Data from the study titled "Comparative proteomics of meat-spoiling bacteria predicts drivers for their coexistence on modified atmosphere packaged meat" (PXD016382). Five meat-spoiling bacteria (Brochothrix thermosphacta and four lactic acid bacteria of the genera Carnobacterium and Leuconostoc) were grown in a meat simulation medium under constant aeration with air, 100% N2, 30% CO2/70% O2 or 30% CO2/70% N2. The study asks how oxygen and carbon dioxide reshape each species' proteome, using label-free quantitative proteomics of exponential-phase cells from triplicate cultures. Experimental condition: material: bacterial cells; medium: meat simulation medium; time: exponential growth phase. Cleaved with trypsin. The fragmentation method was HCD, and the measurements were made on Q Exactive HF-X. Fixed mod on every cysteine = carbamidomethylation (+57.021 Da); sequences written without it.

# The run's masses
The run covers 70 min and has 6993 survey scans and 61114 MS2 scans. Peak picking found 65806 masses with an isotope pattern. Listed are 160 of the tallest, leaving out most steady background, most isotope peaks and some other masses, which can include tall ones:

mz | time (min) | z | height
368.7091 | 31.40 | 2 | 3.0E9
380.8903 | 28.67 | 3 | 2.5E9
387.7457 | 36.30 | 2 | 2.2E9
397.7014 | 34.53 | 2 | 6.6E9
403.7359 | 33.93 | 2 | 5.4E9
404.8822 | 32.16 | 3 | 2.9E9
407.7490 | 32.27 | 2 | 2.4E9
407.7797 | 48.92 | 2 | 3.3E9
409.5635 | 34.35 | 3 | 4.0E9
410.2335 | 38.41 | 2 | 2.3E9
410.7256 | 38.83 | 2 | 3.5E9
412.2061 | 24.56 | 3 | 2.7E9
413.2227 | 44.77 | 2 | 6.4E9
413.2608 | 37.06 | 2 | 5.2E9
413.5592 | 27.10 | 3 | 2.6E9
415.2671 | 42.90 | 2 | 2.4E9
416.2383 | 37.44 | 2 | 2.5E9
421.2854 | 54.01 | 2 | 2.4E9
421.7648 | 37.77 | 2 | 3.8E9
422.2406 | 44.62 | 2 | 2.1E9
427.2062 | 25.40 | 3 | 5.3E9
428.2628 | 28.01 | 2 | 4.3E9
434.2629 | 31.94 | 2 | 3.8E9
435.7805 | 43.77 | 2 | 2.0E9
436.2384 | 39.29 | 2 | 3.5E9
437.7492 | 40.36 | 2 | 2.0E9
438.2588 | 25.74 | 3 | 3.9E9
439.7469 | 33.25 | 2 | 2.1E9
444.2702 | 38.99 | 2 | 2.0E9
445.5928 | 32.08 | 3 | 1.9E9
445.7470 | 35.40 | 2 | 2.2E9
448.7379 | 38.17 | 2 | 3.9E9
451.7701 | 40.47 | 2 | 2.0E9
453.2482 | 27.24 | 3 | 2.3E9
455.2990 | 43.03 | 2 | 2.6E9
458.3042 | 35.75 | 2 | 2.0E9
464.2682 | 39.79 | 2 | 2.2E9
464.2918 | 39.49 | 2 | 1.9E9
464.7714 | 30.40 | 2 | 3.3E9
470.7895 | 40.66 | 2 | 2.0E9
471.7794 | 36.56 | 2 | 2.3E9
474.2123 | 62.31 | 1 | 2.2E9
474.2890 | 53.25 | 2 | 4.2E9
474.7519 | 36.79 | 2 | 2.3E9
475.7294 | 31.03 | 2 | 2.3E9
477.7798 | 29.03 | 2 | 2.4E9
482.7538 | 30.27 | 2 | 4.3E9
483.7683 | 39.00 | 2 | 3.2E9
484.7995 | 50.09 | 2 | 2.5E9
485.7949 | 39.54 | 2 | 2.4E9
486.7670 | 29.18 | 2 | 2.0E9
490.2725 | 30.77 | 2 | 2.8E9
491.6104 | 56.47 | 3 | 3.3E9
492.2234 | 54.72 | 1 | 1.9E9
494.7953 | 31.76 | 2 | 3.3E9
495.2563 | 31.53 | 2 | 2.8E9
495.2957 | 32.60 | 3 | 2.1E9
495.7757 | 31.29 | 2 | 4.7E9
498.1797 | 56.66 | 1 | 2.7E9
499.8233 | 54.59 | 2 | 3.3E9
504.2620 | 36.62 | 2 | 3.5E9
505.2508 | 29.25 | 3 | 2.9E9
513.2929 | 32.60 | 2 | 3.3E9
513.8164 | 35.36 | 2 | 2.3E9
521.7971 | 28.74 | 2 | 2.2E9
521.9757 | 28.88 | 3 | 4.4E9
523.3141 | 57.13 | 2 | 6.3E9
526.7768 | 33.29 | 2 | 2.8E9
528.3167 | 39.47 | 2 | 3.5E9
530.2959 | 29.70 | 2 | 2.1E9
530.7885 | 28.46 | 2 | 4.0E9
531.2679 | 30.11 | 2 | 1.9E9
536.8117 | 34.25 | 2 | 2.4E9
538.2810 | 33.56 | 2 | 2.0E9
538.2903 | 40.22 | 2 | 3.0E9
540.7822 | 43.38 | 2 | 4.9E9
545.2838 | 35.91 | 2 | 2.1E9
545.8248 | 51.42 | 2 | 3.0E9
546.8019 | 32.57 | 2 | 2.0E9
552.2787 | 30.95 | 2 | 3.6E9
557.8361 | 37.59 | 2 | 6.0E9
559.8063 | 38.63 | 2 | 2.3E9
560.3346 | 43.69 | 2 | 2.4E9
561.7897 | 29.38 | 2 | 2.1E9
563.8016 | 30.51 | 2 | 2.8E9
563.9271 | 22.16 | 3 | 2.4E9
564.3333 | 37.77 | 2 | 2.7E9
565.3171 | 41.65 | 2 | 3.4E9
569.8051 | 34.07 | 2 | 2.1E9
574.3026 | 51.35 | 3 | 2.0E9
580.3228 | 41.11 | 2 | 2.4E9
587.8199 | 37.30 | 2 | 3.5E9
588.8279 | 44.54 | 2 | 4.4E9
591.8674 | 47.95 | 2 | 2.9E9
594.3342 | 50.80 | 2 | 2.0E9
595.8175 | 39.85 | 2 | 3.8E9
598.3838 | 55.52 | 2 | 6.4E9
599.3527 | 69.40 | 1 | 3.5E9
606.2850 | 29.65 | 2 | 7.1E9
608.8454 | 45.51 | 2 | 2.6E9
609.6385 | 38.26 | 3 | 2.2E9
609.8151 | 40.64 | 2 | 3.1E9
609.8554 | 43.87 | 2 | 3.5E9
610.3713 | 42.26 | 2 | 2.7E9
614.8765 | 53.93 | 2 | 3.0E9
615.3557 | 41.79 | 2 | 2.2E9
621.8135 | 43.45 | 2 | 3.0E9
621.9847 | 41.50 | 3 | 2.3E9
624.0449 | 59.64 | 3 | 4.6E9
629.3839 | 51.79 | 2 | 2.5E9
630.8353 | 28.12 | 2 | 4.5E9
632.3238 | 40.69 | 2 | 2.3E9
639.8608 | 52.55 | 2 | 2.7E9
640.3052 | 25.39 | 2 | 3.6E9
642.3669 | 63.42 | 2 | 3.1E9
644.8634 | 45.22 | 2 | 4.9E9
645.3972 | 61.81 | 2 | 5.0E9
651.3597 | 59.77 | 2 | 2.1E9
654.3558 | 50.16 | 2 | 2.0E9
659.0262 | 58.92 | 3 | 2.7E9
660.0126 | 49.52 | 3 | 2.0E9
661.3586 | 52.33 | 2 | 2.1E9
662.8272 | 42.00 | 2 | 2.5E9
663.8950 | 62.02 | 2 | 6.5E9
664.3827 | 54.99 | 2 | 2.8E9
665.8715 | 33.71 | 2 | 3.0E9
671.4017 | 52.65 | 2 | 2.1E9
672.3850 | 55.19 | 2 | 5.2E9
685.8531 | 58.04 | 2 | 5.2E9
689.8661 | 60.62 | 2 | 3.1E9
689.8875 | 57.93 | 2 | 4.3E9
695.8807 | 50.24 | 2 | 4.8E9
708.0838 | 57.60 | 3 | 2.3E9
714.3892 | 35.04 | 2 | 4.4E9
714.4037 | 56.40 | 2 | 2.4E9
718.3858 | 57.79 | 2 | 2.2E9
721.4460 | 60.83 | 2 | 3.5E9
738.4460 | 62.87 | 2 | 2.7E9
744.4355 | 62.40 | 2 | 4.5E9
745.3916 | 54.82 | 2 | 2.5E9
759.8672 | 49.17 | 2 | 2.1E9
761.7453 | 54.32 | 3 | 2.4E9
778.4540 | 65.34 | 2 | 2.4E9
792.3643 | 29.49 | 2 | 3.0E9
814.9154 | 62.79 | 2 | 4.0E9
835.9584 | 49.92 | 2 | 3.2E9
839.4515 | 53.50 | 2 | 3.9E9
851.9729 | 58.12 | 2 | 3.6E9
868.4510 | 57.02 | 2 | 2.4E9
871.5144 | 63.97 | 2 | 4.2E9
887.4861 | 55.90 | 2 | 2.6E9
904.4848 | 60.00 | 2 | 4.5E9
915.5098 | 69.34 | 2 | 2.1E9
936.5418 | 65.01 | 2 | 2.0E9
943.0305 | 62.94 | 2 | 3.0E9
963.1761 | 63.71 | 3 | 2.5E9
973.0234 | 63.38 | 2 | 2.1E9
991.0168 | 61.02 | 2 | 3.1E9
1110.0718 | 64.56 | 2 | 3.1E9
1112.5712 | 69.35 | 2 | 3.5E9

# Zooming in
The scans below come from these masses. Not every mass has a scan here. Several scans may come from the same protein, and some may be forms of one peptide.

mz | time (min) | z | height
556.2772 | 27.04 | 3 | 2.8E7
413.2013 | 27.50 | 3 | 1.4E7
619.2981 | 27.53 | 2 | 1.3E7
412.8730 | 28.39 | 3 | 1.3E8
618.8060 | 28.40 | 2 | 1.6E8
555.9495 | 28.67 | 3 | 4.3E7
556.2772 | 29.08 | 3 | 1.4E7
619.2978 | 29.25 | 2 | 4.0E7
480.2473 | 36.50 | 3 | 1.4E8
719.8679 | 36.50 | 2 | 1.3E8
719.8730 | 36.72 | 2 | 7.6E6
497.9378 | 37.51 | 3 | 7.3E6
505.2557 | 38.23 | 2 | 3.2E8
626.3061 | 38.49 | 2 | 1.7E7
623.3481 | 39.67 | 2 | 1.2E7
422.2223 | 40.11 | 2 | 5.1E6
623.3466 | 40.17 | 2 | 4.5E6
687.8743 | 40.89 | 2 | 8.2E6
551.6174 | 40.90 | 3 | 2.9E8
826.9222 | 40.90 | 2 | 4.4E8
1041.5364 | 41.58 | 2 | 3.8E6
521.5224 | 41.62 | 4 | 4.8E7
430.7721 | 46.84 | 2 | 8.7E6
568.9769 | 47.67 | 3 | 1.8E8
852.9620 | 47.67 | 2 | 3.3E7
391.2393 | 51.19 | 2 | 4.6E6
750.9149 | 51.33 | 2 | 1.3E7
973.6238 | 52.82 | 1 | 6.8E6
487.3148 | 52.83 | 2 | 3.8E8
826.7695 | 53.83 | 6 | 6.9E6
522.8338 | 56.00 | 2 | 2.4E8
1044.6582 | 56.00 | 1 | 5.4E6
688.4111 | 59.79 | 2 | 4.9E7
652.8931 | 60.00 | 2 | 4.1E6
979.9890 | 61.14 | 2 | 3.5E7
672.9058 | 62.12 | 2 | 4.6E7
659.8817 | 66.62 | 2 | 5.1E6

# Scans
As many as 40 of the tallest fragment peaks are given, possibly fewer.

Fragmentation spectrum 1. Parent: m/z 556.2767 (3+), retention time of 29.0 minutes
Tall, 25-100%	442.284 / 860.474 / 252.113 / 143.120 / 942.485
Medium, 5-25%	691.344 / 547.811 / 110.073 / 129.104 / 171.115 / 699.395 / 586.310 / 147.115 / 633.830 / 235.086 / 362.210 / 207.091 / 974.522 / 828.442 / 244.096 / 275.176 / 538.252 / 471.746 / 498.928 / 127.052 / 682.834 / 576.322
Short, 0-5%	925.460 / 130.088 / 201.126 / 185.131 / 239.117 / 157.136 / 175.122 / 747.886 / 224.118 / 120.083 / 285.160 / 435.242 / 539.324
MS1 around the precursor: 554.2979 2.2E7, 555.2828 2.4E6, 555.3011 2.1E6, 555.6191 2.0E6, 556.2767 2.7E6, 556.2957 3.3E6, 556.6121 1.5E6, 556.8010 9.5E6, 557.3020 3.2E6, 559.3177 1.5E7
Hits:
1. GDIN(deam)DKANDFKETAK [fairly confident]
From: General stress protein (CKN69_12840, A0A5F0MDC3)
Ions assigned:
ion	m/z
imm F	120.083
y1-H2O	129.104
y1-NH3	130.088
y1	147.115
y2-NH3	201.126
y6++	362.210
y13+++	498.928
y11++	633.830
y12-NH3++	682.834
y12++	691.344
y13++	747.886

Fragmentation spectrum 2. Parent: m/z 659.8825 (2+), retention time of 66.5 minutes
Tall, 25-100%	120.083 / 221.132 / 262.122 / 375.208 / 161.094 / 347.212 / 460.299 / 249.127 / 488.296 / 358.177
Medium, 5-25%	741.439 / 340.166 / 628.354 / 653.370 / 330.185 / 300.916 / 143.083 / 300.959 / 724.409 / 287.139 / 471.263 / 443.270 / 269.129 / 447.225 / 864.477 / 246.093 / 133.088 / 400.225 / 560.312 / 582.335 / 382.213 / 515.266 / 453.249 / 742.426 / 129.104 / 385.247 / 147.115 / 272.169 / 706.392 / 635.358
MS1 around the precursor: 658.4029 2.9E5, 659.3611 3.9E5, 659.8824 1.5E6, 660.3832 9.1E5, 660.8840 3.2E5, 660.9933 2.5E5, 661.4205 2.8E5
Hits:
1. GGFLLGTIIGGTAAA [fairly confident]
From: General stress protein (CKN69_12840, A0A5F0MDC3)
Ions assigned:
ion	m/z
imm F	120.083
y2-H2O	143.083
y2	161.094
b3	262.122
GGTA internal	287.139
a4	347.212
b4	375.208
LLGT internal	385.247
y6	447.225
a5	460.299
b5	488.296
y7	560.312
b7-H2O	628.354
b8-H2O	741.439

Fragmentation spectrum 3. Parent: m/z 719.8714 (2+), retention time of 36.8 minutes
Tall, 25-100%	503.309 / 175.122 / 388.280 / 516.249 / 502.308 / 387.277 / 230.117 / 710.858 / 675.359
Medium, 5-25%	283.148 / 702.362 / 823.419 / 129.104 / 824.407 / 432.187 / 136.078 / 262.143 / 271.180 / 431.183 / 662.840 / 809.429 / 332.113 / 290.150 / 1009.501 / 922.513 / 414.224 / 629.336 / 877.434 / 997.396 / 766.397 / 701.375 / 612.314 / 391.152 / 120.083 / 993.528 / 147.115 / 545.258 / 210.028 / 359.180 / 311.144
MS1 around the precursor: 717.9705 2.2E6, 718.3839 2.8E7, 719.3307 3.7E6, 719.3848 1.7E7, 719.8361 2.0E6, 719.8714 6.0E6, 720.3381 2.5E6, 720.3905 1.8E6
Hits:
1. ETAKDYADIAVDK [fairly confident]
From: General stress protein (CKN69_12840, A0A5F0MDC3)
Ions assigned:
ion	m/z
imm Y	136.078
y1	147.115
y2	262.143
b5	545.258
parent-H2O++	710.858
y8-NH3	877.434
y9	1009.501

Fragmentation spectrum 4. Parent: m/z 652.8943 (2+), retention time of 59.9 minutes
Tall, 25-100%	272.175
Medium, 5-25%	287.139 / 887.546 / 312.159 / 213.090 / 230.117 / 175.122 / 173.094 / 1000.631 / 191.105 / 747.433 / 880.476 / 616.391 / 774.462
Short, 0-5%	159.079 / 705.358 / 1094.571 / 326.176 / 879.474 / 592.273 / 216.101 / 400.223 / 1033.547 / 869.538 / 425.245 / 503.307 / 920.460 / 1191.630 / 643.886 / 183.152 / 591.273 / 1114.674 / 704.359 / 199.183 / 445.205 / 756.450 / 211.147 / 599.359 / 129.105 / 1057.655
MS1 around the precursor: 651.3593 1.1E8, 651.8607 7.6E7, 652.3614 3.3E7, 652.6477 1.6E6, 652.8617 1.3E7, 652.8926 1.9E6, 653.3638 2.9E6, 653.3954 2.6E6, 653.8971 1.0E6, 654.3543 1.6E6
Hits:
1. KGGFLLGTIIGGTA [confident]
From: General stress protein (CKN69_12840, A0A5F0MDC3)
Ions assigned:
ion	m/z
y2-H2O	173.094
y2	191.105
GGT internal	216.101
y3-H2O	230.117
y4-H2O	287.139
y5-H2O	400.223
b5	503.307
b6-NH3	599.359
b6	616.391
parent-H2O++	643.886
b8-H2O	756.450
b8	774.462
b9-H2O	869.538
b9	887.546
b10	1000.631
b11	1057.655
b12	1114.674

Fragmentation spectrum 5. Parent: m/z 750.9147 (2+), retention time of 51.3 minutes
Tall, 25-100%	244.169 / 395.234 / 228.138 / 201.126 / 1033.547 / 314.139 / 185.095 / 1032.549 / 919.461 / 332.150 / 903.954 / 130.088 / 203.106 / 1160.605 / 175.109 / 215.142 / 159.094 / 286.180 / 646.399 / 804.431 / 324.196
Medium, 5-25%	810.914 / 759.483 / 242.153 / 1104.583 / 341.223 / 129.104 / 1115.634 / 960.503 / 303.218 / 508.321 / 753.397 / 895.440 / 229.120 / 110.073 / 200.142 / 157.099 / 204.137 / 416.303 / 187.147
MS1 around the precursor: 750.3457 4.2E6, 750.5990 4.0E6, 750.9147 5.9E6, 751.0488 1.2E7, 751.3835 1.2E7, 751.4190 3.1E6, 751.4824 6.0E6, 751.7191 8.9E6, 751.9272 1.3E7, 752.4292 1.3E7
Hits:
1. INIQLDSLNVSER [fairly confident]
From: Glucosyl transferase GtrII family protein (CKN69_01880, A0A7Z8D2W5)
Ions assigned:
ion	m/z
a2	200.142
b2	228.138
b3-NH3	324.196
b3	341.223
y7	804.431
y8	919.461
y9	1032.549
y10	1160.605

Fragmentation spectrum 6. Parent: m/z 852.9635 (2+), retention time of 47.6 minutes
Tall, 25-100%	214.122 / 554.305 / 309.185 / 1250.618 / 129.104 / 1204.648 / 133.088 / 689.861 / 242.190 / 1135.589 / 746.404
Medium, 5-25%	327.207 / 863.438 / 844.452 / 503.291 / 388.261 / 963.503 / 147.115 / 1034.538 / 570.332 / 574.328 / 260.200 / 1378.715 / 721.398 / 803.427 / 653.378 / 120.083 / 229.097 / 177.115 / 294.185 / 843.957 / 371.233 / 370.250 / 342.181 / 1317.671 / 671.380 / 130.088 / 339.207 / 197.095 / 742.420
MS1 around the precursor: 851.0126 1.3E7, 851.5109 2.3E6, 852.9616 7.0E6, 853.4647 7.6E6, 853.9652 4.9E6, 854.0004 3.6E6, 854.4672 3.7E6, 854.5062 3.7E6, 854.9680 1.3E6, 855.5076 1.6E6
Hits:
1. VNLKDTANQFADQLK [confident]
From: General stress protein (CKN69_12840, A0A5F0MDC3)
Ions assigned:
ion	m/z
imm F	120.083
y1-H2O	129.104
y1-NH3	130.088
y1	147.115
b2-NH3	197.095
b2	214.122
y2-H2O	242.190
y2	260.200
b3	327.207
y3-H2O	370.250
y3-NH3	371.233
y3	388.261
y4	503.291
b5	570.332
y5	574.328
b6	671.380
y12++	689.861
y6	721.398
b7	742.420
y13++	746.404
y14++	803.427
parent-H2O++	843.957
parent-NH3++	844.452
y8	963.503
y9	1034.538
y10	1135.589
y11	1250.618
b12	1317.671
y12	1378.715

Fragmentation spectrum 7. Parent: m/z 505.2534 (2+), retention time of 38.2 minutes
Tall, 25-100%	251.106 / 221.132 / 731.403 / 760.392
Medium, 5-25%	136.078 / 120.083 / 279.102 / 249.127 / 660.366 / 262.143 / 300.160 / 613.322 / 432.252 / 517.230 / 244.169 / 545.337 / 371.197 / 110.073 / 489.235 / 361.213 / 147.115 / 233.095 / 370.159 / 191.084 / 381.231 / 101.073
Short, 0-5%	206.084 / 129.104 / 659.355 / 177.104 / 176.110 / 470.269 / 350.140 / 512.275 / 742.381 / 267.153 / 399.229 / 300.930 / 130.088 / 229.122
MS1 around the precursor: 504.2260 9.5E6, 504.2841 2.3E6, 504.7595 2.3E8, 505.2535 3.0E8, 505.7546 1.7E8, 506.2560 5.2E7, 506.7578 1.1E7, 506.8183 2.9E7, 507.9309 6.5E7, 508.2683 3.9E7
Hits:
1. DYADIAVDK [confident]
From: General stress protein (CKN69_12840, A0A5F0MDC3)
Ions assigned:
ion	m/z
y1-H2O	129.104
y1-NH3	130.088
imm Y	136.078
y1	147.115
DI internal	229.122
a2	251.106
y2	262.143
b2	279.102
ADI internal	300.160
b3	350.140
y3	361.213
ADIA internal	371.197
DIAV internal	399.229
y4	432.252
y5	545.337
y6	660.366
y7	731.403

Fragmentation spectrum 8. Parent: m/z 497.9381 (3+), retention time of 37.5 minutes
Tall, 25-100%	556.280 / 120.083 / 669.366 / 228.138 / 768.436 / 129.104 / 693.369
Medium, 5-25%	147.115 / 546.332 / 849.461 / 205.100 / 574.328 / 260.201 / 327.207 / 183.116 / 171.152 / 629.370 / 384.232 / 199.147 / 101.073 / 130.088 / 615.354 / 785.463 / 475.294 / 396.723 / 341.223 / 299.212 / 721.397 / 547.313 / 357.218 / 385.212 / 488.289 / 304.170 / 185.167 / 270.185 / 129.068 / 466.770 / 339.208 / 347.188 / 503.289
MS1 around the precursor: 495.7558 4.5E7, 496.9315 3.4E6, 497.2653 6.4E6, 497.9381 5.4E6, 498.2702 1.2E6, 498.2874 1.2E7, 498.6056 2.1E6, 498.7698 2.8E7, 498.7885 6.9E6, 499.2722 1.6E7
Relative to scan 6, this peptide measures about 213.12 Da lighter. The peaks in common include scan 6's y1, y2, y4, y5 and y6. Moved by the same mass: scan 6's b5 to 357.218 (b3 here).
Hits:
1. LKDTANQFADQLK [confident]
From: General stress protein (CKN69_12840, A0A5F0MDC3)
Ions assigned:
ion	m/z
imm Q	101.073
imm F	120.083
y1-H2O	129.104
y1-NH3	130.088
y1	147.115
y2	260.201
b3-H2O	339.208
b3	357.218
y4	503.289
y5	574.328
y6	721.397
y7	849.461

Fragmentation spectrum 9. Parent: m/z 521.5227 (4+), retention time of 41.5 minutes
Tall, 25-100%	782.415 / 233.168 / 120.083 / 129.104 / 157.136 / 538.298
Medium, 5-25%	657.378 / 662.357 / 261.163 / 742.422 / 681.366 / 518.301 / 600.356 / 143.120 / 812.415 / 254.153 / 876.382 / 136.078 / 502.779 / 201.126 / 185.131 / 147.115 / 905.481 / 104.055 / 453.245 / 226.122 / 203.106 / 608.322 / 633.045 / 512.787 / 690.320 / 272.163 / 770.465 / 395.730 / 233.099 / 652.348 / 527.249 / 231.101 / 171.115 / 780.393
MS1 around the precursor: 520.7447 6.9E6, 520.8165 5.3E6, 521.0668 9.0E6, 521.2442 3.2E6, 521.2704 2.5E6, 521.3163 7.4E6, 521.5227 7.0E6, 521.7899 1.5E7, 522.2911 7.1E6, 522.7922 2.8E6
Hits:
1. ETAKDYADIAVDKGTEISR isolated at M+1 [fairly confident]
From: General stress protein (CKN69_12840, A0A5F0MDC3)
Ions assigned:
ion	m/z
imm Y	136.078
a2	203.106
b2	231.101
y7++	395.730
y8++	453.245
y9++	502.779
b5-H2O	527.249
y10++	538.298
y6	662.357
b6-H2O	690.320
b8-H2O	876.382
y8	905.481

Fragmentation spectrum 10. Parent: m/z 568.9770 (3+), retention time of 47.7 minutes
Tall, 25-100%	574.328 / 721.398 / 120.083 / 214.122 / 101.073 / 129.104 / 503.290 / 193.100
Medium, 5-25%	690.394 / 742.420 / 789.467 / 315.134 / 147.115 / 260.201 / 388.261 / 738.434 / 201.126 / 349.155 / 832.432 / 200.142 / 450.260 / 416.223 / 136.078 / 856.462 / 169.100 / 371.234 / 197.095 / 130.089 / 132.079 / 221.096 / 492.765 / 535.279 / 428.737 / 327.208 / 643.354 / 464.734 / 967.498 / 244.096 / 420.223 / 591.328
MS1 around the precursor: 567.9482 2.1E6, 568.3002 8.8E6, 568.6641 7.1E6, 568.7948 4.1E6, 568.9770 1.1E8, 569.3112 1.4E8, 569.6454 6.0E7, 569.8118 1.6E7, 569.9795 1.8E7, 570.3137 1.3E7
The same neutral mass as scan 6, at another charge and at about the same time. Shared peaks include that scan's b3, b7, y1, y2, y3, y4, y5 and y6.
Hits:
1. VNLKDTANQFADQLK [confident]
From: General stress protein (CKN69_12840, A0A5F0MDC3)
Ions assigned:
ion	m/z
imm Q	101.073
imm F	120.083
y1-H2O	129.104
y1-NH3	130.089
y1	147.115
b2-NH3	197.095
b2	214.122
DQ internal	244.096
y2	260.201
ADQ internal	315.134
b3	327.208
y3-NH3	371.234
y3	388.261
y7-H2O++	416.223
b8-NH3++	420.223
b8++	428.737
b9++	492.765
y4	503.290
y5	574.328
y6	721.398
b7	742.420
y7-NH3	832.432
b8	856.462
b9-NH3	967.498

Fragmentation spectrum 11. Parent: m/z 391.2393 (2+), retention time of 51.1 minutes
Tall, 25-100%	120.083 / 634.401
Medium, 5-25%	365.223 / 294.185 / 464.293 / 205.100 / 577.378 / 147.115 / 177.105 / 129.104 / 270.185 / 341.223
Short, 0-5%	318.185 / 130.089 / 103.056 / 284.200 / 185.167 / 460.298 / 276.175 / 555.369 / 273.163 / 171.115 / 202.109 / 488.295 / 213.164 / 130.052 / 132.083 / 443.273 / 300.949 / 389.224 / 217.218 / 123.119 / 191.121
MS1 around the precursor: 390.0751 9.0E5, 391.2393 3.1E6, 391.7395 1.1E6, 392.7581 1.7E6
Hits:
1. FGLVAFK [confident]
From: Glucosyl transferase GtrII family protein (CKN69_01880, A0A7Z8D2W5)
Ions assigned:
ion	m/z
imm F	120.083
y1-H2O	129.104
y1-NH3	130.089
y1	147.115
GL internal	171.115
a2	177.105
LV-CO internal	185.167
b2	205.100
LV internal	213.164
GLV internal	270.185
y2-H2O	276.175
LVA internal	284.200
y2	294.185
b3	318.185
GLVA internal	341.223
y3	365.223
a5	460.298
y4	464.293
b5	488.295
y5	577.378
y6	634.401

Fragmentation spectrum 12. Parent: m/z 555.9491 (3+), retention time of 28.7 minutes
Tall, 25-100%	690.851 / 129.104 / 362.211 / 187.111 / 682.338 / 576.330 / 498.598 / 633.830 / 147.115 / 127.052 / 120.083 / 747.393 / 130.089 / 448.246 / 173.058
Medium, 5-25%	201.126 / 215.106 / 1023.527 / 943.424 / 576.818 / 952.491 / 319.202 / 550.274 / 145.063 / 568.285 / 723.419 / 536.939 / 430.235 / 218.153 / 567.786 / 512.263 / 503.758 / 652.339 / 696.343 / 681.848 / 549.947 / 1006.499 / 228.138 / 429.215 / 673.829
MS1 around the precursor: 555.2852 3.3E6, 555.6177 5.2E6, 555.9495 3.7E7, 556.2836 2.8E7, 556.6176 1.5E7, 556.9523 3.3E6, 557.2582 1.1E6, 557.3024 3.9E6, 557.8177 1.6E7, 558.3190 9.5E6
Compared with scan 1, this peptide measures about 0.98 Da lighter. Recurring here: scan 1's y1, y6++ and y11++. Moved by the same mass, divided by the ion's charge: that scan's y12++ to 690.851, y13++ to 747.393, y13+++ to 498.598.
Hits:
1. GDINDKANDFKETAK [confident]
From: General stress protein (CKN69_12840, A0A5F0MDC3)
Ions assigned:
ion	m/z
imm F	120.083
y1-H2O	129.104
y1-NH3	130.089
a2	145.063
y1	147.115
b2	173.058
y2-NH3	201.126
y2	218.153
IN internal	228.138
y3	319.202
y6++	362.211
NDKA internal	429.215
y4-H2O	430.235
y4	448.246
y13+++	498.598
y9-NH3++	503.758
y9++	512.263
y14+++	536.939
parent-H2O+++	549.947
parent-NH3+++	550.274
y11++	633.830
y12-H2O++	681.848
y12-NH3++	682.338
y12++	690.851
b7-H2O	696.343
y6	723.419
y13++	747.393
b9	943.424
y8	952.491
y9-NH3	1006.499
y9	1023.527

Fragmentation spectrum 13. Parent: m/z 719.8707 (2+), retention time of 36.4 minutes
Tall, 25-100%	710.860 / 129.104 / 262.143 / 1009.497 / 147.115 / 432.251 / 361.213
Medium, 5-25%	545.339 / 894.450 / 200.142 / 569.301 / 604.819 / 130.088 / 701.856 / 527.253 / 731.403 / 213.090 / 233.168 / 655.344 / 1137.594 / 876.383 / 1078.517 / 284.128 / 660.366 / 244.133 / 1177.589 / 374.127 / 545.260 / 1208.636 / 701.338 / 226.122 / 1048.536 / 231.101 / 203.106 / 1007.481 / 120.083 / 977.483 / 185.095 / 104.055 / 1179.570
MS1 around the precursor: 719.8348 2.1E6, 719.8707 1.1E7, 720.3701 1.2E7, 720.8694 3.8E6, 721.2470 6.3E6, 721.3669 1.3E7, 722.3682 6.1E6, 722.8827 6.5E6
The same precursor as scan 3 and at about the same time. Recurring here: scan 3's b5, y1, y2 and y9.
Hits:
1. ETAKDYADIAVDK [confident]
From: General stress protein (CKN69_12840, A0A5F0MDC3)
Ions assigned:
ion	m/z
y1-H2O	129.104
y1-NH3	130.088
y1	147.115
AK internal	200.142
a2	203.106
b2-H2O	213.090
b2	231.101
y2-H2O	244.133
y2	262.143
b3-H2O	284.128
y3	361.213
y4	432.251
b5-H2O	527.253
b5	545.260
y5	545.339
y10++	569.301
y11++	604.819
y12++	655.344
y6	660.366
parent-H2O++	710.860
y7	731.403
b8-H2O	876.383
b9	1007.481
y9	1009.497
b10	1078.517
y10	1137.594
b11	1177.589
y11	1208.636

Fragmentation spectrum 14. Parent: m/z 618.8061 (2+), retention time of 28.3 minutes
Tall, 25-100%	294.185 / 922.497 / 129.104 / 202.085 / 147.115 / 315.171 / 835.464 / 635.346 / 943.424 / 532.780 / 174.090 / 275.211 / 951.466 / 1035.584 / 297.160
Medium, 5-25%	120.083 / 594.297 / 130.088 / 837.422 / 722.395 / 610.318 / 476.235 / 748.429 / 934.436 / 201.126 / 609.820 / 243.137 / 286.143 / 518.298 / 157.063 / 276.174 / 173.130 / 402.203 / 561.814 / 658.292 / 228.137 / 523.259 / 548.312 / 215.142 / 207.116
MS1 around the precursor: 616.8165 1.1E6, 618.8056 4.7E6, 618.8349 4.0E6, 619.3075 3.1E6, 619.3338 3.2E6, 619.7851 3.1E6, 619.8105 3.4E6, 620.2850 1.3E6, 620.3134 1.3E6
Relative to scan 12, the neutral mass is about 429.23 Da lighter. Recurring here: scan 12's b9 and y1. Moved by the same mass, divided by the ion's charge: that scan's y6 to 294.185 (y2 here), y8 to 523.259 (y4 here), y9 to 594.297 (y5 here), y12++ to 476.235 (y8++ here), y13++ to 532.780 (y9++ here).
Hits:
1. GDINDKANDFK [confident]
From: General stress protein (CKN69_12840, A0A5F0MDC3)
Ions assigned:
ion	m/z
imm F	120.083
y1-H2O	129.104
y1-NH3	130.088
y1	147.115
IN internal	228.137
y2-H2O	276.174
b3	286.143
y2	294.185
y8++	476.235
y4	523.259
y9++	532.780
y5	594.297
y6	722.395
y7	837.422
y8-NH3	934.436
b9	943.424
y8	951.466
Further peaks fit a co-eluting peptide: NSLSSISSADKK [z=2] - b2 202.085, y2 275.211, b3 315.171, b4 402.203, y5 548.312, y6 635.346, y7 748.429, y8 835.464, y9 922.497, y10 1035.584

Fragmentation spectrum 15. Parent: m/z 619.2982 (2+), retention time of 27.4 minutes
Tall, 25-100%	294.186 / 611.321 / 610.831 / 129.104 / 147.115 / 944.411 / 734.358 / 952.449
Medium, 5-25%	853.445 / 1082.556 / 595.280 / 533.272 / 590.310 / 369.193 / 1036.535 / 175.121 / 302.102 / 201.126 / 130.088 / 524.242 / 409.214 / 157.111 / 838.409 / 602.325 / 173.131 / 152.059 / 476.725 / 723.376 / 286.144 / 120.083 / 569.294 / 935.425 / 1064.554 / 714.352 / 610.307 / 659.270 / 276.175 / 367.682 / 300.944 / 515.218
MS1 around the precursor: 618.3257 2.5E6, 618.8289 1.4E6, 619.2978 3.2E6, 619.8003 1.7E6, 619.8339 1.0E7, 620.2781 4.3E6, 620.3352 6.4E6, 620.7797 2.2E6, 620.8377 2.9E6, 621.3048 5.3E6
Relative to scan 14, the neutral mass is about 0.98 Da heavier. Recurring here: that scan's b3, y1 and y2. Moved by the same mass: scan 14's b9 to 944.411, y4 to 524.242, y5 to 595.280, y6 to 723.376, y7 to 838.409.
Hits:
1. GDINDKAN(deam)DFK [confident]
From: General stress protein (CKN69_12840, A0A5F0MDC3)
Ions assigned:
ion	m/z
imm F	120.083
y1-H2O	129.104
y1-NH3	130.088
y1	147.115
y2-H2O	276.175
b3	286.144
y2	294.186
AN(deam)D internal	302.102
y3	409.214
y8++	476.725
b5	515.218
y4	524.242
y9++	533.272
y5	595.280
b7	714.352
y6	723.376
y7	838.409
y8-NH3	935.425
b9	944.411
y8	952.449

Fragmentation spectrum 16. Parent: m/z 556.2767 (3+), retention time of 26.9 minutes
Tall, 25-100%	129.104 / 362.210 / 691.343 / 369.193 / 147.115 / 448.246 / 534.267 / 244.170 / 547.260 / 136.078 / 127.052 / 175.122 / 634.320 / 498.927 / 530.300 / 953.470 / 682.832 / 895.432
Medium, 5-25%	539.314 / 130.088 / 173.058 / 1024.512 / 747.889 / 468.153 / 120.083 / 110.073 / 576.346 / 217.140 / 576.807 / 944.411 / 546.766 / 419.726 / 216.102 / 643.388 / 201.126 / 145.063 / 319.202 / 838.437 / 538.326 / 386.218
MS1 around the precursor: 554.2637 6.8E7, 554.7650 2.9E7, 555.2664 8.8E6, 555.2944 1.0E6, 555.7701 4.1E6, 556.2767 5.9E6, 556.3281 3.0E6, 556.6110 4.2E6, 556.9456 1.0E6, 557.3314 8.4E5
Same precursor as scan 1, but 2 min earlier. A modification may sit on another residue here, which would move the fragments between the two sites. Recurring here: scan 1's y1, y6++, y12++, y13++ and y13+++.
Hits:
1. GDINDKAN(deam)DFKETAK [confident]
From: General stress protein (CKN69_12840, A0A5F0MDC3)
Ions assigned:
ion	m/z
imm F	120.083
y1-H2O	129.104
y1-NH3	130.088
a2	145.063
y1	147.115
b2	173.058
y2-NH3	201.126
y3	319.202
y6++	362.210
y7++	419.726
y4	448.246
y13+++	498.927
y5	576.346
y10++	576.807
y11++	634.320
y12-NH3++	682.832
y12++	691.343
y13++	747.889
y7	838.437
b9	944.411
y8	953.470
y9	1024.512

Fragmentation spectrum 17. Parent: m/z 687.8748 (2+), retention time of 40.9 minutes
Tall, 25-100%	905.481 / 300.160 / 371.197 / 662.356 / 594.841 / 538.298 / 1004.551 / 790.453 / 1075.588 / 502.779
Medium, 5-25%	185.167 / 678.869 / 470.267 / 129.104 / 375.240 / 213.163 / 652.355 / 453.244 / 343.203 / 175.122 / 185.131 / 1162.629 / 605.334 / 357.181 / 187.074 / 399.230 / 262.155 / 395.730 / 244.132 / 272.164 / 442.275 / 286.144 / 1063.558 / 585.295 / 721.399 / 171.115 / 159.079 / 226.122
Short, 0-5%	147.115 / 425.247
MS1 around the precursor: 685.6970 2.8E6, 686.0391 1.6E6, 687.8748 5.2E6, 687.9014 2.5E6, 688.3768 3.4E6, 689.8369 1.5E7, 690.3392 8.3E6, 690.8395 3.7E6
Hits:
1. ADIAVDKGTEISR [confident]
From: General stress protein (CKN69_12840, A0A5F0MDC3)
Ions assigned:
ion	m/z
a2	159.079
AV internal	171.115
y1	175.122
IA internal	185.131
b2	187.074
DK internal	244.132
y2	262.155
a3	272.164
AVD internal	286.144
b3	300.160
a4	343.203
b4	371.197
y3	375.240
y7++	395.730
DIAV internal	399.230
a5	442.275
y8++	453.244
b5	470.267
y9++	502.779
y10++	538.298
b6	585.295
y11++	594.841
y5	605.334
y12++	652.355
y6	662.356
parent-H2O++	678.869
y7	790.453
y8	905.481
y9	1004.551
y10	1075.588

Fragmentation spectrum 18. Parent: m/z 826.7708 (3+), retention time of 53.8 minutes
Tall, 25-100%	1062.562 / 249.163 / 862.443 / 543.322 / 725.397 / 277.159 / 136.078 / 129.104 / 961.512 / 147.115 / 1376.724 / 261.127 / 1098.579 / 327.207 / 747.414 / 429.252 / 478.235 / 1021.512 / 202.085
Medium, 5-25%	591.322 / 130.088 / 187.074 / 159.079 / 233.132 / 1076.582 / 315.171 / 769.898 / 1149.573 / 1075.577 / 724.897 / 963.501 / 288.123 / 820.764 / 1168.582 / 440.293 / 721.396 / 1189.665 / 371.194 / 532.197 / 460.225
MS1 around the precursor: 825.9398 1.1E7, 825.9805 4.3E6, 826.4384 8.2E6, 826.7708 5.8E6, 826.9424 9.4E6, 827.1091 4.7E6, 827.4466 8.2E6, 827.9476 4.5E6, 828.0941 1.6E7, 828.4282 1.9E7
Hits:
1. DATEDIKVNLKDTANQFADQLK isolated at M+1 [fairly confident]
From: General stress protein (CKN69_12840, A0A5F0MDC3)
Ions assigned:
ion	m/z
y1-H2O	129.104
y1-NH3	130.088
y1	147.115
a2	159.079
b2	187.074
b3	288.123
b5	532.197
y6	721.396
parent-NH3+++	820.764
y8	963.501

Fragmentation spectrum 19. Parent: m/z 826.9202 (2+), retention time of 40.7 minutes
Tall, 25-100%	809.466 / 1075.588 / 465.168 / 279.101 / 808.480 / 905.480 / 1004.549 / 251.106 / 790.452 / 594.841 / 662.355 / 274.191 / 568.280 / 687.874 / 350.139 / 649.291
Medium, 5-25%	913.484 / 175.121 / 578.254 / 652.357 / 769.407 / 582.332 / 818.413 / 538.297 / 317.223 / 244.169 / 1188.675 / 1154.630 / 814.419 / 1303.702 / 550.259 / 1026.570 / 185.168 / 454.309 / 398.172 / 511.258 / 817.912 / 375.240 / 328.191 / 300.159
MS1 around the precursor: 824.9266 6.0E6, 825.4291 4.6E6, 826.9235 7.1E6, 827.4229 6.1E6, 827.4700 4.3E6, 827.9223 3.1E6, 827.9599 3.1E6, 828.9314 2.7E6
Against scan 17, the neutral mass is about 278.09 Da heavier. The two peak together, so the shorter may have broken off the longer in the ion source. Shared peaks include scan 17's y6, y7, y8, y9, y10, y10++, y11++ and y12++. Moved by the same mass: scan 17's b2 to 465.168 (b4 here), b3 to 578.254 (b5 here), b4 to 649.291 (b6 here).
Hits:
1. DYADIAVDKGTEISR [confident]
From: General stress protein (CKN69_12840, A0A5F0MDC3)
Ions assigned:
ion	m/z
y1	175.121
a2	251.106
b2	279.101
ADI internal	300.159
b3	350.139
y3	375.240
b4	465.168
y10++	538.297
a5	550.259
b5	578.254
y11++	594.841
b6	649.291
y12++	652.357
y6	662.355
y13++	687.874
y14++	769.407
y7	790.452
parent-H2O++	817.912
parent-NH3++	818.413
y8	905.480
y9	1004.549
y10	1075.588
y11	1188.675
y12	1303.702

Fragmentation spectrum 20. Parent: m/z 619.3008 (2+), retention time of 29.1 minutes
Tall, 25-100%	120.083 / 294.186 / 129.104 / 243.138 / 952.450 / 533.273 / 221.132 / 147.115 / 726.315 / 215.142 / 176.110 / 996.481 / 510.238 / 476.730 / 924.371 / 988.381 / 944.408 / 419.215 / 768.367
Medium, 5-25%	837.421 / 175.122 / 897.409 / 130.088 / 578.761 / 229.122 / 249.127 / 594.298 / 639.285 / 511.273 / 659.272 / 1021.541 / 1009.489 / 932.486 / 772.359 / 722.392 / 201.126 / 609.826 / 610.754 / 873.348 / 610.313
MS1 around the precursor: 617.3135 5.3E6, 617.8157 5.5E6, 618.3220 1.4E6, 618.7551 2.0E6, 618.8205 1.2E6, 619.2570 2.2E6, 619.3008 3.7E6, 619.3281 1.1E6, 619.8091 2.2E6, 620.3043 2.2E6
Same precursor as scan 15, but 2 min later. A modification may sit on another residue here, which would move the fragments between the two sites. Shared peaks include scan 15's b9, y1, y2, y8, y8++ and y9++.
Hits:
1. GDIN(deam)DKANDFK [confident]
From: General stress protein (CKN69_12840, A0A5F0MDC3)
Ions assigned:
ion	m/z
imm F	120.083
y1-H2O	129.104
y1-NH3	130.088
y1	147.115
DI-CO internal	201.126
DI internal	229.122
y2	294.186
y7++	419.215
y8++	476.730
y9++	533.273
y5	594.298
y6	722.392
y7	837.421
b9	944.408
y8	952.450

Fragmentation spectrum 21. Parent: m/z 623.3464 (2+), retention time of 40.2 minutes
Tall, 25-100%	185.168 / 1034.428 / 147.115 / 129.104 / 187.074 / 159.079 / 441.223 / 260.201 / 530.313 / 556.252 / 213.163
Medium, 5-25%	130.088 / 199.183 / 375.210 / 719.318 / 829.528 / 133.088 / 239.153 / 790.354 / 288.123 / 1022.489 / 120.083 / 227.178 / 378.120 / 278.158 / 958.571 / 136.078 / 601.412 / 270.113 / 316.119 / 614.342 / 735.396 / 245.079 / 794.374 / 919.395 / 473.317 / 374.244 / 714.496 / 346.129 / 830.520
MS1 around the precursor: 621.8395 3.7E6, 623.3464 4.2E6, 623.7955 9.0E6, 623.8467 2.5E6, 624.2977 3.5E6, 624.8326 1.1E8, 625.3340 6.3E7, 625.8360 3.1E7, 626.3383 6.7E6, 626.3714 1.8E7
Hits:
1. DATEDIKVNLK [confident]
From: General stress protein (CKN69_12840, A0A5F0MDC3)
Ions assigned:
ion	m/z
y1-H2O	129.104
y1-NH3	130.088
y1	147.115
a2	159.079
b2	187.074
y2	260.201
b3-H2O	270.113
b3	288.123
TED internal	346.129
y3	374.244
y4	473.317
y9++	530.313
y5	601.412
parent-H2O++	614.342
y6	714.496
y7	829.528
y8	958.571

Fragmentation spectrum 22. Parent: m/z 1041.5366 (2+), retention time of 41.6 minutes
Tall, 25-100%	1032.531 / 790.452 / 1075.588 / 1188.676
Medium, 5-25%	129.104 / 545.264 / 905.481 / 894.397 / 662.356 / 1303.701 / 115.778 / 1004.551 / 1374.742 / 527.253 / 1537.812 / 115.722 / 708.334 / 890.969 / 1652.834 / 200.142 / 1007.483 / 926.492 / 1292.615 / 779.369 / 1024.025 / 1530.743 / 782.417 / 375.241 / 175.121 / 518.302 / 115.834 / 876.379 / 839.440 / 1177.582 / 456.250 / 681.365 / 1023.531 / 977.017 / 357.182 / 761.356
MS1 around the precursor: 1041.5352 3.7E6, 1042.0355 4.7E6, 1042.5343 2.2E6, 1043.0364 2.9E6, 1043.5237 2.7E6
Relative to scan 19, the neutral mass is about 429.23 Da heavier. Recurring here: that scan's y3, y6, y7, y8, y9, y10, y11 and y12. Shifted by that mass: that scan's b2 to 708.334 (b6 here), b3 to 779.369 (b7 here), b4 to 894.397 (b8 here), b5 to 1007.483 (b9 here).
Hits:
1. ETAKDYADIAVDKGTEISR [confident]
From: General stress protein (CKN69_12840, A0A5F0MDC3)
Ions assigned:
ion	m/z
y1	175.121
AK internal	200.142
y3	375.241
b5-H2O	527.253
b5	545.264
y6	662.356
b6	708.334
b7-H2O	761.356
b7	779.369
y7	790.452
b8-H2O	876.379
y16++	890.969
b8	894.397
y8	905.481
y17++	926.492
y18++	977.017
y9	1004.551
b9	1007.483
parent-H2O++	1032.531
y10	1075.588
b11	1177.582
y11	1188.676
b12	1292.615
y12	1303.701
y13	1374.742
y14	1537.812
y15	1652.834

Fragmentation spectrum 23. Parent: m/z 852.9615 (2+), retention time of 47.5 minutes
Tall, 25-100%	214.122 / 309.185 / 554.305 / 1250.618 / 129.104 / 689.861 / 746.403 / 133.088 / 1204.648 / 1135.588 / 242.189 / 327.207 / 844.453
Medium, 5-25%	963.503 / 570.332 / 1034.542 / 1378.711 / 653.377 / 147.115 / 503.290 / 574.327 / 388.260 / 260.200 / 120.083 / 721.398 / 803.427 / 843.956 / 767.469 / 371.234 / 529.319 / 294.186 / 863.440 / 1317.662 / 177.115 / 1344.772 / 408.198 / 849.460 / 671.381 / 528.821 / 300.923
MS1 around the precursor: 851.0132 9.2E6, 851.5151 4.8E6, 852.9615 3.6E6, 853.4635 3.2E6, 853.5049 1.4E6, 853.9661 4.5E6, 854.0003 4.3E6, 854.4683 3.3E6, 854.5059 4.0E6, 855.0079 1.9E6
Same neutral mass as scan 10, in a different charge state and at about the same time. Shared peaks include scan 10's b2, b3, y1, y2, y3, y4, y5 and y6.
Hits:
1. VNLKDTANQFADQLK [confident]
From: General stress protein (CKN69_12840, A0A5F0MDC3)
Ions assigned:
ion	m/z
imm F	120.083
y1-H2O	129.104
y1	147.115
b2	214.122
y2-H2O	242.189
y2	260.200
b3	327.207
y3-NH3	371.234
y3	388.260
y4	503.290
b5	570.332
y5	574.327
b6-H2O	653.377
b6	671.381
y12++	689.861
y6	721.398
y13++	746.403
y14++	803.427
parent-H2O++	843.956
parent-NH3++	844.453
y7	849.460
y8	963.503
y9	1034.542
y10	1135.588
y11	1250.618
b12	1317.662
y12	1378.711

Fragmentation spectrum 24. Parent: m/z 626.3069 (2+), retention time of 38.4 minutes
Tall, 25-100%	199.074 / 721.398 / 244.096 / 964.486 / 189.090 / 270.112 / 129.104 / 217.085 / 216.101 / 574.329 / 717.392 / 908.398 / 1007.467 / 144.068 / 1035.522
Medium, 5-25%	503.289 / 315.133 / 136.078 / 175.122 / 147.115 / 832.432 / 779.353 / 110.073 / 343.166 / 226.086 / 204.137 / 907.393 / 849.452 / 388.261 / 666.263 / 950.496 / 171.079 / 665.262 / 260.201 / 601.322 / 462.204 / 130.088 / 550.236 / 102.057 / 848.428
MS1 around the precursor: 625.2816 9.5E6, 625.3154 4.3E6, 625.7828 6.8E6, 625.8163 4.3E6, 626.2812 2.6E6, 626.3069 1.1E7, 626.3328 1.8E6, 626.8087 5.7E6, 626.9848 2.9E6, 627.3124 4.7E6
Against scan 8, the neutral mass is about 240.19 Da lighter. Recurring here: that scan's y1, y2, y4, y5, y6 and y7.
Hits:
1. DTAN(deam)QFADQLK [confident]
From: General stress protein (CKN69_12840, A0A5F0MDC3)
Ions assigned:
ion	m/z
y1-H2O	129.104
y1-NH3	130.088
y1	147.115
a2	189.090
b2-H2O	199.074
N(deam)Q-CO internal	216.101
b2	217.085
N(deam)Q internal	244.096
y2	260.201
b3-H2O	270.112
AN(deam)Q internal	315.133
y3	388.261
AN(deam)QF internal	462.204
y4	503.289
y5	574.329
y6	721.398
y7-NH3	832.432
y7	849.452
y8	964.486
y9	1035.522

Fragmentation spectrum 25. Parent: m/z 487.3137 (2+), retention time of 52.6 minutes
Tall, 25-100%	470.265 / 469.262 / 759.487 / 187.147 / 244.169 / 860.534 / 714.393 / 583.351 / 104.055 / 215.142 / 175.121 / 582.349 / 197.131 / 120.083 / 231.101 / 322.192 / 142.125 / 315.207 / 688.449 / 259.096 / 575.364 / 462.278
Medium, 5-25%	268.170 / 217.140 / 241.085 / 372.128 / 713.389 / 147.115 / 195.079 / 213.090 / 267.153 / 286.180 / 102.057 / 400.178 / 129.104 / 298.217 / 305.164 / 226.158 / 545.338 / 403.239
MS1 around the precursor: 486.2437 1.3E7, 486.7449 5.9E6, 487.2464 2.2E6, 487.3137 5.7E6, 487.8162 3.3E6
Hits:
1. ITALLFAPK [confident]
From: General stress protein (CKN69_12840, A0A5F0MDC3)
Ions assigned:
ion	m/z
imm F	120.083
y1-H2O	129.104
y1	147.115
a2	187.147
b2-H2O	197.131
b2	215.142
y2-H2O	226.158
y2	244.169
b3-H2O	268.170
b3	286.180
ALL internal	298.217
y3	315.207
y4	462.278
y5	575.364
y6	688.449
y7	759.487
y8	860.534

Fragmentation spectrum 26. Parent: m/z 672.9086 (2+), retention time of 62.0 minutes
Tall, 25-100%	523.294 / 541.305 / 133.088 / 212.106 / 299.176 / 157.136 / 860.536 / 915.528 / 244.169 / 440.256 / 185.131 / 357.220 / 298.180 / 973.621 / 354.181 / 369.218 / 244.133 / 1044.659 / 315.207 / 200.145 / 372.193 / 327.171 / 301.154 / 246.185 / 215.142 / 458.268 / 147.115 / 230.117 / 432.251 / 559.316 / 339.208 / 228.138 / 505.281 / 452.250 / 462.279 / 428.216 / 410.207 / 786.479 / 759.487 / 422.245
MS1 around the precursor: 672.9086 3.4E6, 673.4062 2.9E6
Relative to scan 25, the neutral mass is about 371.19 Da heavier. The peaks in common include that scan's y1, y2, y3, y4, y7 and y8.
Hits:
1. GTAAAITALLFAPK [confident]
From: General stress protein (CKN69_12840, A0A5F0MDC3)
Ions assigned:
ion	m/z
y1	147.115
b3-H2O	212.106
b3	230.117
TAA internal	244.133
y2	244.169
y3-NH3	298.180
b4	301.154
y3	315.207
b5-H2O	354.181
AAIT internal	357.220
b5	372.193
y4	462.279
y7	759.487
y8	860.536
y9	973.621
y10	1044.659

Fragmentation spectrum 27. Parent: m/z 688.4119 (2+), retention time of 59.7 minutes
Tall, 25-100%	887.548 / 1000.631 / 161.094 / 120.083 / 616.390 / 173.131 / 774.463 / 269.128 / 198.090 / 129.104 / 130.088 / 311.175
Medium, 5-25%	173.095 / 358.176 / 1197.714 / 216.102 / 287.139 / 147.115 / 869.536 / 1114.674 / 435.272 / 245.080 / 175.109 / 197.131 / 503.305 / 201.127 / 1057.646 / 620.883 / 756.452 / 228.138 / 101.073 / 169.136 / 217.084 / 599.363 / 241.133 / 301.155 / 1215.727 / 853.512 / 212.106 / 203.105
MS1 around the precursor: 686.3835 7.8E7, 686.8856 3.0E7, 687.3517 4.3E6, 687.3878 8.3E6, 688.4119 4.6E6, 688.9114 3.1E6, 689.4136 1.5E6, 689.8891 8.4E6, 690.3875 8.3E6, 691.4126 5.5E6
Against scan 4, this peptide measures about 71.04 Da heavier. The peaks in common include scan 4's b5, b6, b8, b9, b10, b11 and b12.
Hits:
1. KGGFLLGTIIGGTAA [confident]
From: General stress protein (CKN69_12840, A0A5F0MDC3)
Ions assigned:
ion	m/z
imm F	120.083
y2	161.094
TA internal	173.095
GGT-H2O internal	198.090
GGT internal	216.102
IGG internal	228.138
GGTA internal	287.139
y4-H2O	301.155
y5-H2O	358.176
b9-H2O++	435.272
b5	503.305
b6-NH3	599.363
b6	616.390
b8-H2O	756.452
b8	774.463
b9-H2O	869.536
b9	887.548
b10	1000.631
b11	1057.646
b12	1114.674
b13-H2O	1197.714
b13	1215.727

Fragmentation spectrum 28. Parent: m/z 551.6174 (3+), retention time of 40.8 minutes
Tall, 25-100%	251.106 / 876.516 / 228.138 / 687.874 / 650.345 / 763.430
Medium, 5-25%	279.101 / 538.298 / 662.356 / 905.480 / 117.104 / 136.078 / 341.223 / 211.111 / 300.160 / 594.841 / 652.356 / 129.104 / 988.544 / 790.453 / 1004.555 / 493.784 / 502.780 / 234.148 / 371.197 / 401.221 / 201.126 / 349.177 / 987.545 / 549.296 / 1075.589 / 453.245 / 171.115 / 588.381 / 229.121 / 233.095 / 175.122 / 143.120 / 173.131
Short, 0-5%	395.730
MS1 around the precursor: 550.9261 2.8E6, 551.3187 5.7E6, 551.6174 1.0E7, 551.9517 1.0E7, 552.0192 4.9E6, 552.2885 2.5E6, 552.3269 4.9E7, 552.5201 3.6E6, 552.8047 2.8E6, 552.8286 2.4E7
Same neutral mass as scan 19, at another charge and at about the same time. Shared peaks include that scan's y7, y8, y9, y10, y10++, y11++, y12++ and y13++.
Hits:
1. DYADIAVDKGTEISR [confident]
From: General stress protein (CKN69_12840, A0A5F0MDC3)
Ions assigned:
ion	m/z
imm Y	136.078
AV-CO internal	143.120
AV internal	171.115
IS-CO internal	173.131
y1	175.122
IS internal	201.126
DI internal	229.121
a2	251.106
b2	279.101
ADI internal	300.160
ADIA internal	371.197
y7++	395.730
y8++	453.245
y9++	502.780
y10++	538.298
y11++	594.841
y12++	652.356
y6	662.356
y13++	687.874
y7	790.453
y8	905.480
y9	1004.555
y10	1075.589
Further peaks fit a co-eluting peptide: VQLITTVDSK [z=2] - b2 228.138, y2 234.148, b3 341.223, y3 349.177, y5 549.296, y6 650.345, y7 763.430, y8 876.516

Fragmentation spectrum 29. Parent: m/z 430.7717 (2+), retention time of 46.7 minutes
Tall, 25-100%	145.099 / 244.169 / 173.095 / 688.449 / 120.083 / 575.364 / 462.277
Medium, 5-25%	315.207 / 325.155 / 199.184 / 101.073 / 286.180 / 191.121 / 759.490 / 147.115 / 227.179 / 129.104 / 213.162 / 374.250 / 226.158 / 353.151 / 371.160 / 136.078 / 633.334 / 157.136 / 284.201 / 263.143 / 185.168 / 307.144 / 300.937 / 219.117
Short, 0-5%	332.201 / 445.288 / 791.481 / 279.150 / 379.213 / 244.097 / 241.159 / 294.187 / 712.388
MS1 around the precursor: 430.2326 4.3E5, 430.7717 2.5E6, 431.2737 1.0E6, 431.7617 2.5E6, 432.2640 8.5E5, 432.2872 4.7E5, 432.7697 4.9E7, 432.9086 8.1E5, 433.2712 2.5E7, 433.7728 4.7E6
Compared with scan 25, this peptide measures about 113.08 Da lighter. Shared peaks include that scan's y1, y2, y3, y4, y5, y6 and y7. Moved by the same mass: that scan's b3 to 173.095 (b2 here).
Hits:
1. TALLFAPK [confident]
From: General stress protein (CKN69_12840, A0A5F0MDC3)
Ions assigned:
ion	m/z
imm F	120.083
y1-H2O	129.104
a2	145.099
y1	147.115
b2	173.095
FA-CO internal	191.121
LL-CO internal	199.184
FA internal	219.117
y2-H2O	226.158
LL internal	227.179
y2	244.169
b3	286.180
y3	315.207
LFA internal	332.201
LLF internal	374.250
ALLF internal	445.288
y4	462.277
y5	575.364
y6	688.449
y7	759.490

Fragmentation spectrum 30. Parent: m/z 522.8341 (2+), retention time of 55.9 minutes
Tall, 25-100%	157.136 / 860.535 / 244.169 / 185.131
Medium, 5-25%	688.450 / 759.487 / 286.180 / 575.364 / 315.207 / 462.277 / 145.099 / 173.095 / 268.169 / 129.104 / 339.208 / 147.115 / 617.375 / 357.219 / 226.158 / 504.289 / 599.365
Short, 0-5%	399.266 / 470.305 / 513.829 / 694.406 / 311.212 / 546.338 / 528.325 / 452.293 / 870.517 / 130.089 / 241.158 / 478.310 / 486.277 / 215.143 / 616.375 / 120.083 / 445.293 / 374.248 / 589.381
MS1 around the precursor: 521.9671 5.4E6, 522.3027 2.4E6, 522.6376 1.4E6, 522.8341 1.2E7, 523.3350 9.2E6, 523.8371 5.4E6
Relative to scan 25, this peptide measures about 71.04 Da heavier. Recurring here: that scan's y1, y2, y3, y4, y5, y6, y7 and y8. Moved by the same mass: scan 25's b2 to 286.180 (b3 here), b3 to 357.219 (b4 here).
Hits:
1. AITALLFAPK [confident]
From: General stress protein (CKN69_12840, A0A5F0MDC3)
Ions assigned:
ion	m/z
imm F	120.083
y1-H2O	129.104
y1-NH3	130.089
TA-CO internal	145.099
y1	147.115
a2	157.136
TA internal	173.095
b2	185.131
IT internal	215.143
y2-H2O	226.158
y2	244.169
b3-H2O	268.169
b3	286.180
y3	315.207
b4-H2O	339.208
b4	357.219
LLF internal	374.248
ITAL internal	399.266
b5-H2O	452.293
y4	462.277
b5	470.305
y9-H2O++	478.310
parent-H2O++	513.829
y5	575.364
y6	688.450
y7	759.487
y8	860.535

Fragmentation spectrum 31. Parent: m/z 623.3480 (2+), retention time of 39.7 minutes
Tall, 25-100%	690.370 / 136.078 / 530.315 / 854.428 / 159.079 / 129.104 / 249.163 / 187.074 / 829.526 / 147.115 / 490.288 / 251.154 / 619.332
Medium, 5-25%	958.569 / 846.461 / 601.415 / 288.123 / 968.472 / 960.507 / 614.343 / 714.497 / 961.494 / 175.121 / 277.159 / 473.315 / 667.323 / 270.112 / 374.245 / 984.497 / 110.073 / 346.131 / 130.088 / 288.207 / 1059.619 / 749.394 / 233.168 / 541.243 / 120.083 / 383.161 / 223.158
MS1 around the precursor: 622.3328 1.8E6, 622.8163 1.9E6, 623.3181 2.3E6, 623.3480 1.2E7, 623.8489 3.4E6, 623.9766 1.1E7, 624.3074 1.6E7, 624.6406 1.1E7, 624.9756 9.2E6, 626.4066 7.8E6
Same precursor as scan 21. The peaks in common include scan 21's y1, y3, y4, y5, y6, y7, y8 and y9++.
Hits:
1. DATEDIKVNLK [confident]
From: General stress protein (CKN69_12840, A0A5F0MDC3)
Ions assigned:
ion	m/z
y1-H2O	129.104
y1-NH3	130.088
y1	147.115
a2	159.079
b2	187.074
b3-H2O	270.112
b3	288.123
TED internal	346.131
y3	374.245
y4	473.315
y9++	530.315
y5	601.415
parent-H2O++	614.343
y6	714.497
y7	829.526
y8	958.569
y9	1059.619
Further peaks fit a co-eluting peptide: HLTSNNNENGVAEAIMR [z=3] - y1 175.121, b2 251.154, y4 490.288, y5 619.332, b6 667.323, y6 690.370, y8 846.461, y9 960.507

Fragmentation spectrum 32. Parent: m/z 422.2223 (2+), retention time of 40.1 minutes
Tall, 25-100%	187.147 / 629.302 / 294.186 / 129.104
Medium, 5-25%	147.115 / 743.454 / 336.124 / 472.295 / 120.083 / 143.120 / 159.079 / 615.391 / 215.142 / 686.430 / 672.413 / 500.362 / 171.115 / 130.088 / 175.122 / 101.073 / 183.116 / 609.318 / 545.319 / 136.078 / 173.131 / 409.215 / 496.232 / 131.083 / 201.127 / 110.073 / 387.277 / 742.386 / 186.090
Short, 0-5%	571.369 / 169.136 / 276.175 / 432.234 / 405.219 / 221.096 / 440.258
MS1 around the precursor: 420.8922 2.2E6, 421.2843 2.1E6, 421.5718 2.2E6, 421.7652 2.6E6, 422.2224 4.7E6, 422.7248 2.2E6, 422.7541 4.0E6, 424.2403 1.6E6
Hits:
1. TLGYDFK [confident]
From: Glucosyl transferase GtrII family protein (CKN69_01880, A0A7Z8D2W5)
Ions assigned:
ion	m/z
imm F	120.083
y1-H2O	129.104
y1-NH3	130.088
imm Y	136.078
LG-CO internal	143.120
y1	147.115
LG internal	171.115
a2	187.147
b2	215.142
GY internal	221.096
y2-H2O	276.175
y2	294.186
GYD internal	336.124
y3	409.215
y5	629.302
y6	742.386
Further peaks fit a co-eluting peptide: TGADLLVR [z=2] - b2 159.079, y1 175.122, y3 387.277, y4 500.362, y5 615.391, y6 686.430, y7 743.454

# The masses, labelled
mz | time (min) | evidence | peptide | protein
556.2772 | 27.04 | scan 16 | GDINDKAN(deam)DFKETAK | General stress protein (A0A5F0MDC3)
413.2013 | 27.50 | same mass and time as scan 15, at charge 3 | GDINDKAN(deam)DFK | General stress protein (A0A5F0MDC3)
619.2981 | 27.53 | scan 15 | GDINDKAN(deam)DFK | General stress protein (A0A5F0MDC3)
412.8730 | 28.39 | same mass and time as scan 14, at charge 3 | GDINDKANDFK | General stress protein (A0A5F0MDC3)
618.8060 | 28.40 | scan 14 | GDINDKANDFK | General stress protein (A0A5F0MDC3)
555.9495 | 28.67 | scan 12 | GDINDKANDFKETAK | General stress protein (A0A5F0MDC3)
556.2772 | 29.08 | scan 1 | GDIN(deam)DKANDFKETAK | General stress protein (A0A5F0MDC3)
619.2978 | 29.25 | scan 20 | GDIN(deam)DKANDFK | General stress protein (A0A5F0MDC3)
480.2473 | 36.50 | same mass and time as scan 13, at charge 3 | ETAKDYADIAVDK | General stress protein (A0A5F0MDC3)
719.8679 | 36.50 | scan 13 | ETAKDYADIAVDK | General stress protein (A0A5F0MDC3)
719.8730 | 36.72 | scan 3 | ETAKDYADIAVDK | General stress protein (A0A5F0MDC3)
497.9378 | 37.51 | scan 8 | LKDTANQFADQLK | General stress protein (A0A5F0MDC3)
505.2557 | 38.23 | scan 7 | DYADIAVDK | General stress protein (A0A5F0MDC3)
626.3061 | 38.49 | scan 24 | DTAN(deam)QFADQLK | General stress protein (A0A5F0MDC3)
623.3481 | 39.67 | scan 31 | DATEDIKVNLK | General stress protein (A0A5F0MDC3)
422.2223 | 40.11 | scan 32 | TLGYDFK | Glucosyl transferase GtrII family protein (A0A7Z8D2W5)
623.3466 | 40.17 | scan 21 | DATEDIKVNLK | General stress protein (A0A5F0MDC3)
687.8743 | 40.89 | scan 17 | ADIAVDKGTEISR | General stress protein (A0A5F0MDC3)
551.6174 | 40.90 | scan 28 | DYADIAVDKGTEISR | General stress protein (A0A5F0MDC3)
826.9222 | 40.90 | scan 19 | DYADIAVDKGTEISR | General stress protein (A0A5F0MDC3)
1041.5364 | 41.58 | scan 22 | ETAKDYADIAVDKGTEISR | General stress protein (A0A5F0MDC3)
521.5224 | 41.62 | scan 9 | ETAKDYADIAVDKGTEISR isolated at M+1 | General stress protein (A0A5F0MDC3)
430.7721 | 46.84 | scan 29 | TALLFAPK | General stress protein (A0A5F0MDC3)
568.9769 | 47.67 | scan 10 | VNLKDTANQFADQLK | General stress protein (A0A5F0MDC3)
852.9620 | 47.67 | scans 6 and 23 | VNLKDTANQFADQLK | General stress protein (A0A5F0MDC3)
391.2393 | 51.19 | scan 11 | FGLVAFK | Glucosyl transferase GtrII family protein (A0A7Z8D2W5)
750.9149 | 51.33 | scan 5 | INIQLDSLNVSER | Glucosyl transferase GtrII family protein (A0A7Z8D2W5)
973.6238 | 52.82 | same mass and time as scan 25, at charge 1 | ITALLFAPK | General stress protein (A0A5F0MDC3)
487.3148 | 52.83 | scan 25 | ITALLFAPK | General stress protein (A0A5F0MDC3)
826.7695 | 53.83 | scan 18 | DATEDIKVNLKDTANQFADQLK isolated at M+1 | General stress protein (A0A5F0MDC3)
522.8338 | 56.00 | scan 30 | AITALLFAPK | General stress protein (A0A5F0MDC3)
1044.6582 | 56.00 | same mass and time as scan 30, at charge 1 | AITALLFAPK | General stress protein (A0A5F0MDC3)
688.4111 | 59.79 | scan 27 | KGGFLLGTIIGGTAA | General stress protein (A0A5F0MDC3)
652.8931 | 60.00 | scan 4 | KGGFLLGTIIGGTA | General stress protein (A0A5F0MDC3)
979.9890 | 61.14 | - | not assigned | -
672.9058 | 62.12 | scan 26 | GTAAAITALLFAPK | General stress protein (A0A5F0MDC3)
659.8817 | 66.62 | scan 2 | GGFLLGTIIGGTAAA | General stress protein (A0A5F0MDC3)

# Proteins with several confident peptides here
- Scans 1, 2, 3, 4, 6, 7, 8, 9, 10, 12, 13, 14, 15, 16, 17, 18, 19, 20, 21, 22, 23, 24, 25, 26, 27, 28, 29, 30 and 31: 19 peptides of General stress protein (CKN69_12840, A0A5F0MDC3). These scans cover residues 4-28, 35-64 and 68-89 of its 184 residues.
- Scans 5, 11 and 32: 3 peptides of Glucosyl transferase GtrII family protein (CKN69_01880, A0A7Z8D2W5). These scans cover residues 67-73, 404-416 and 465-471 of its 510 residues.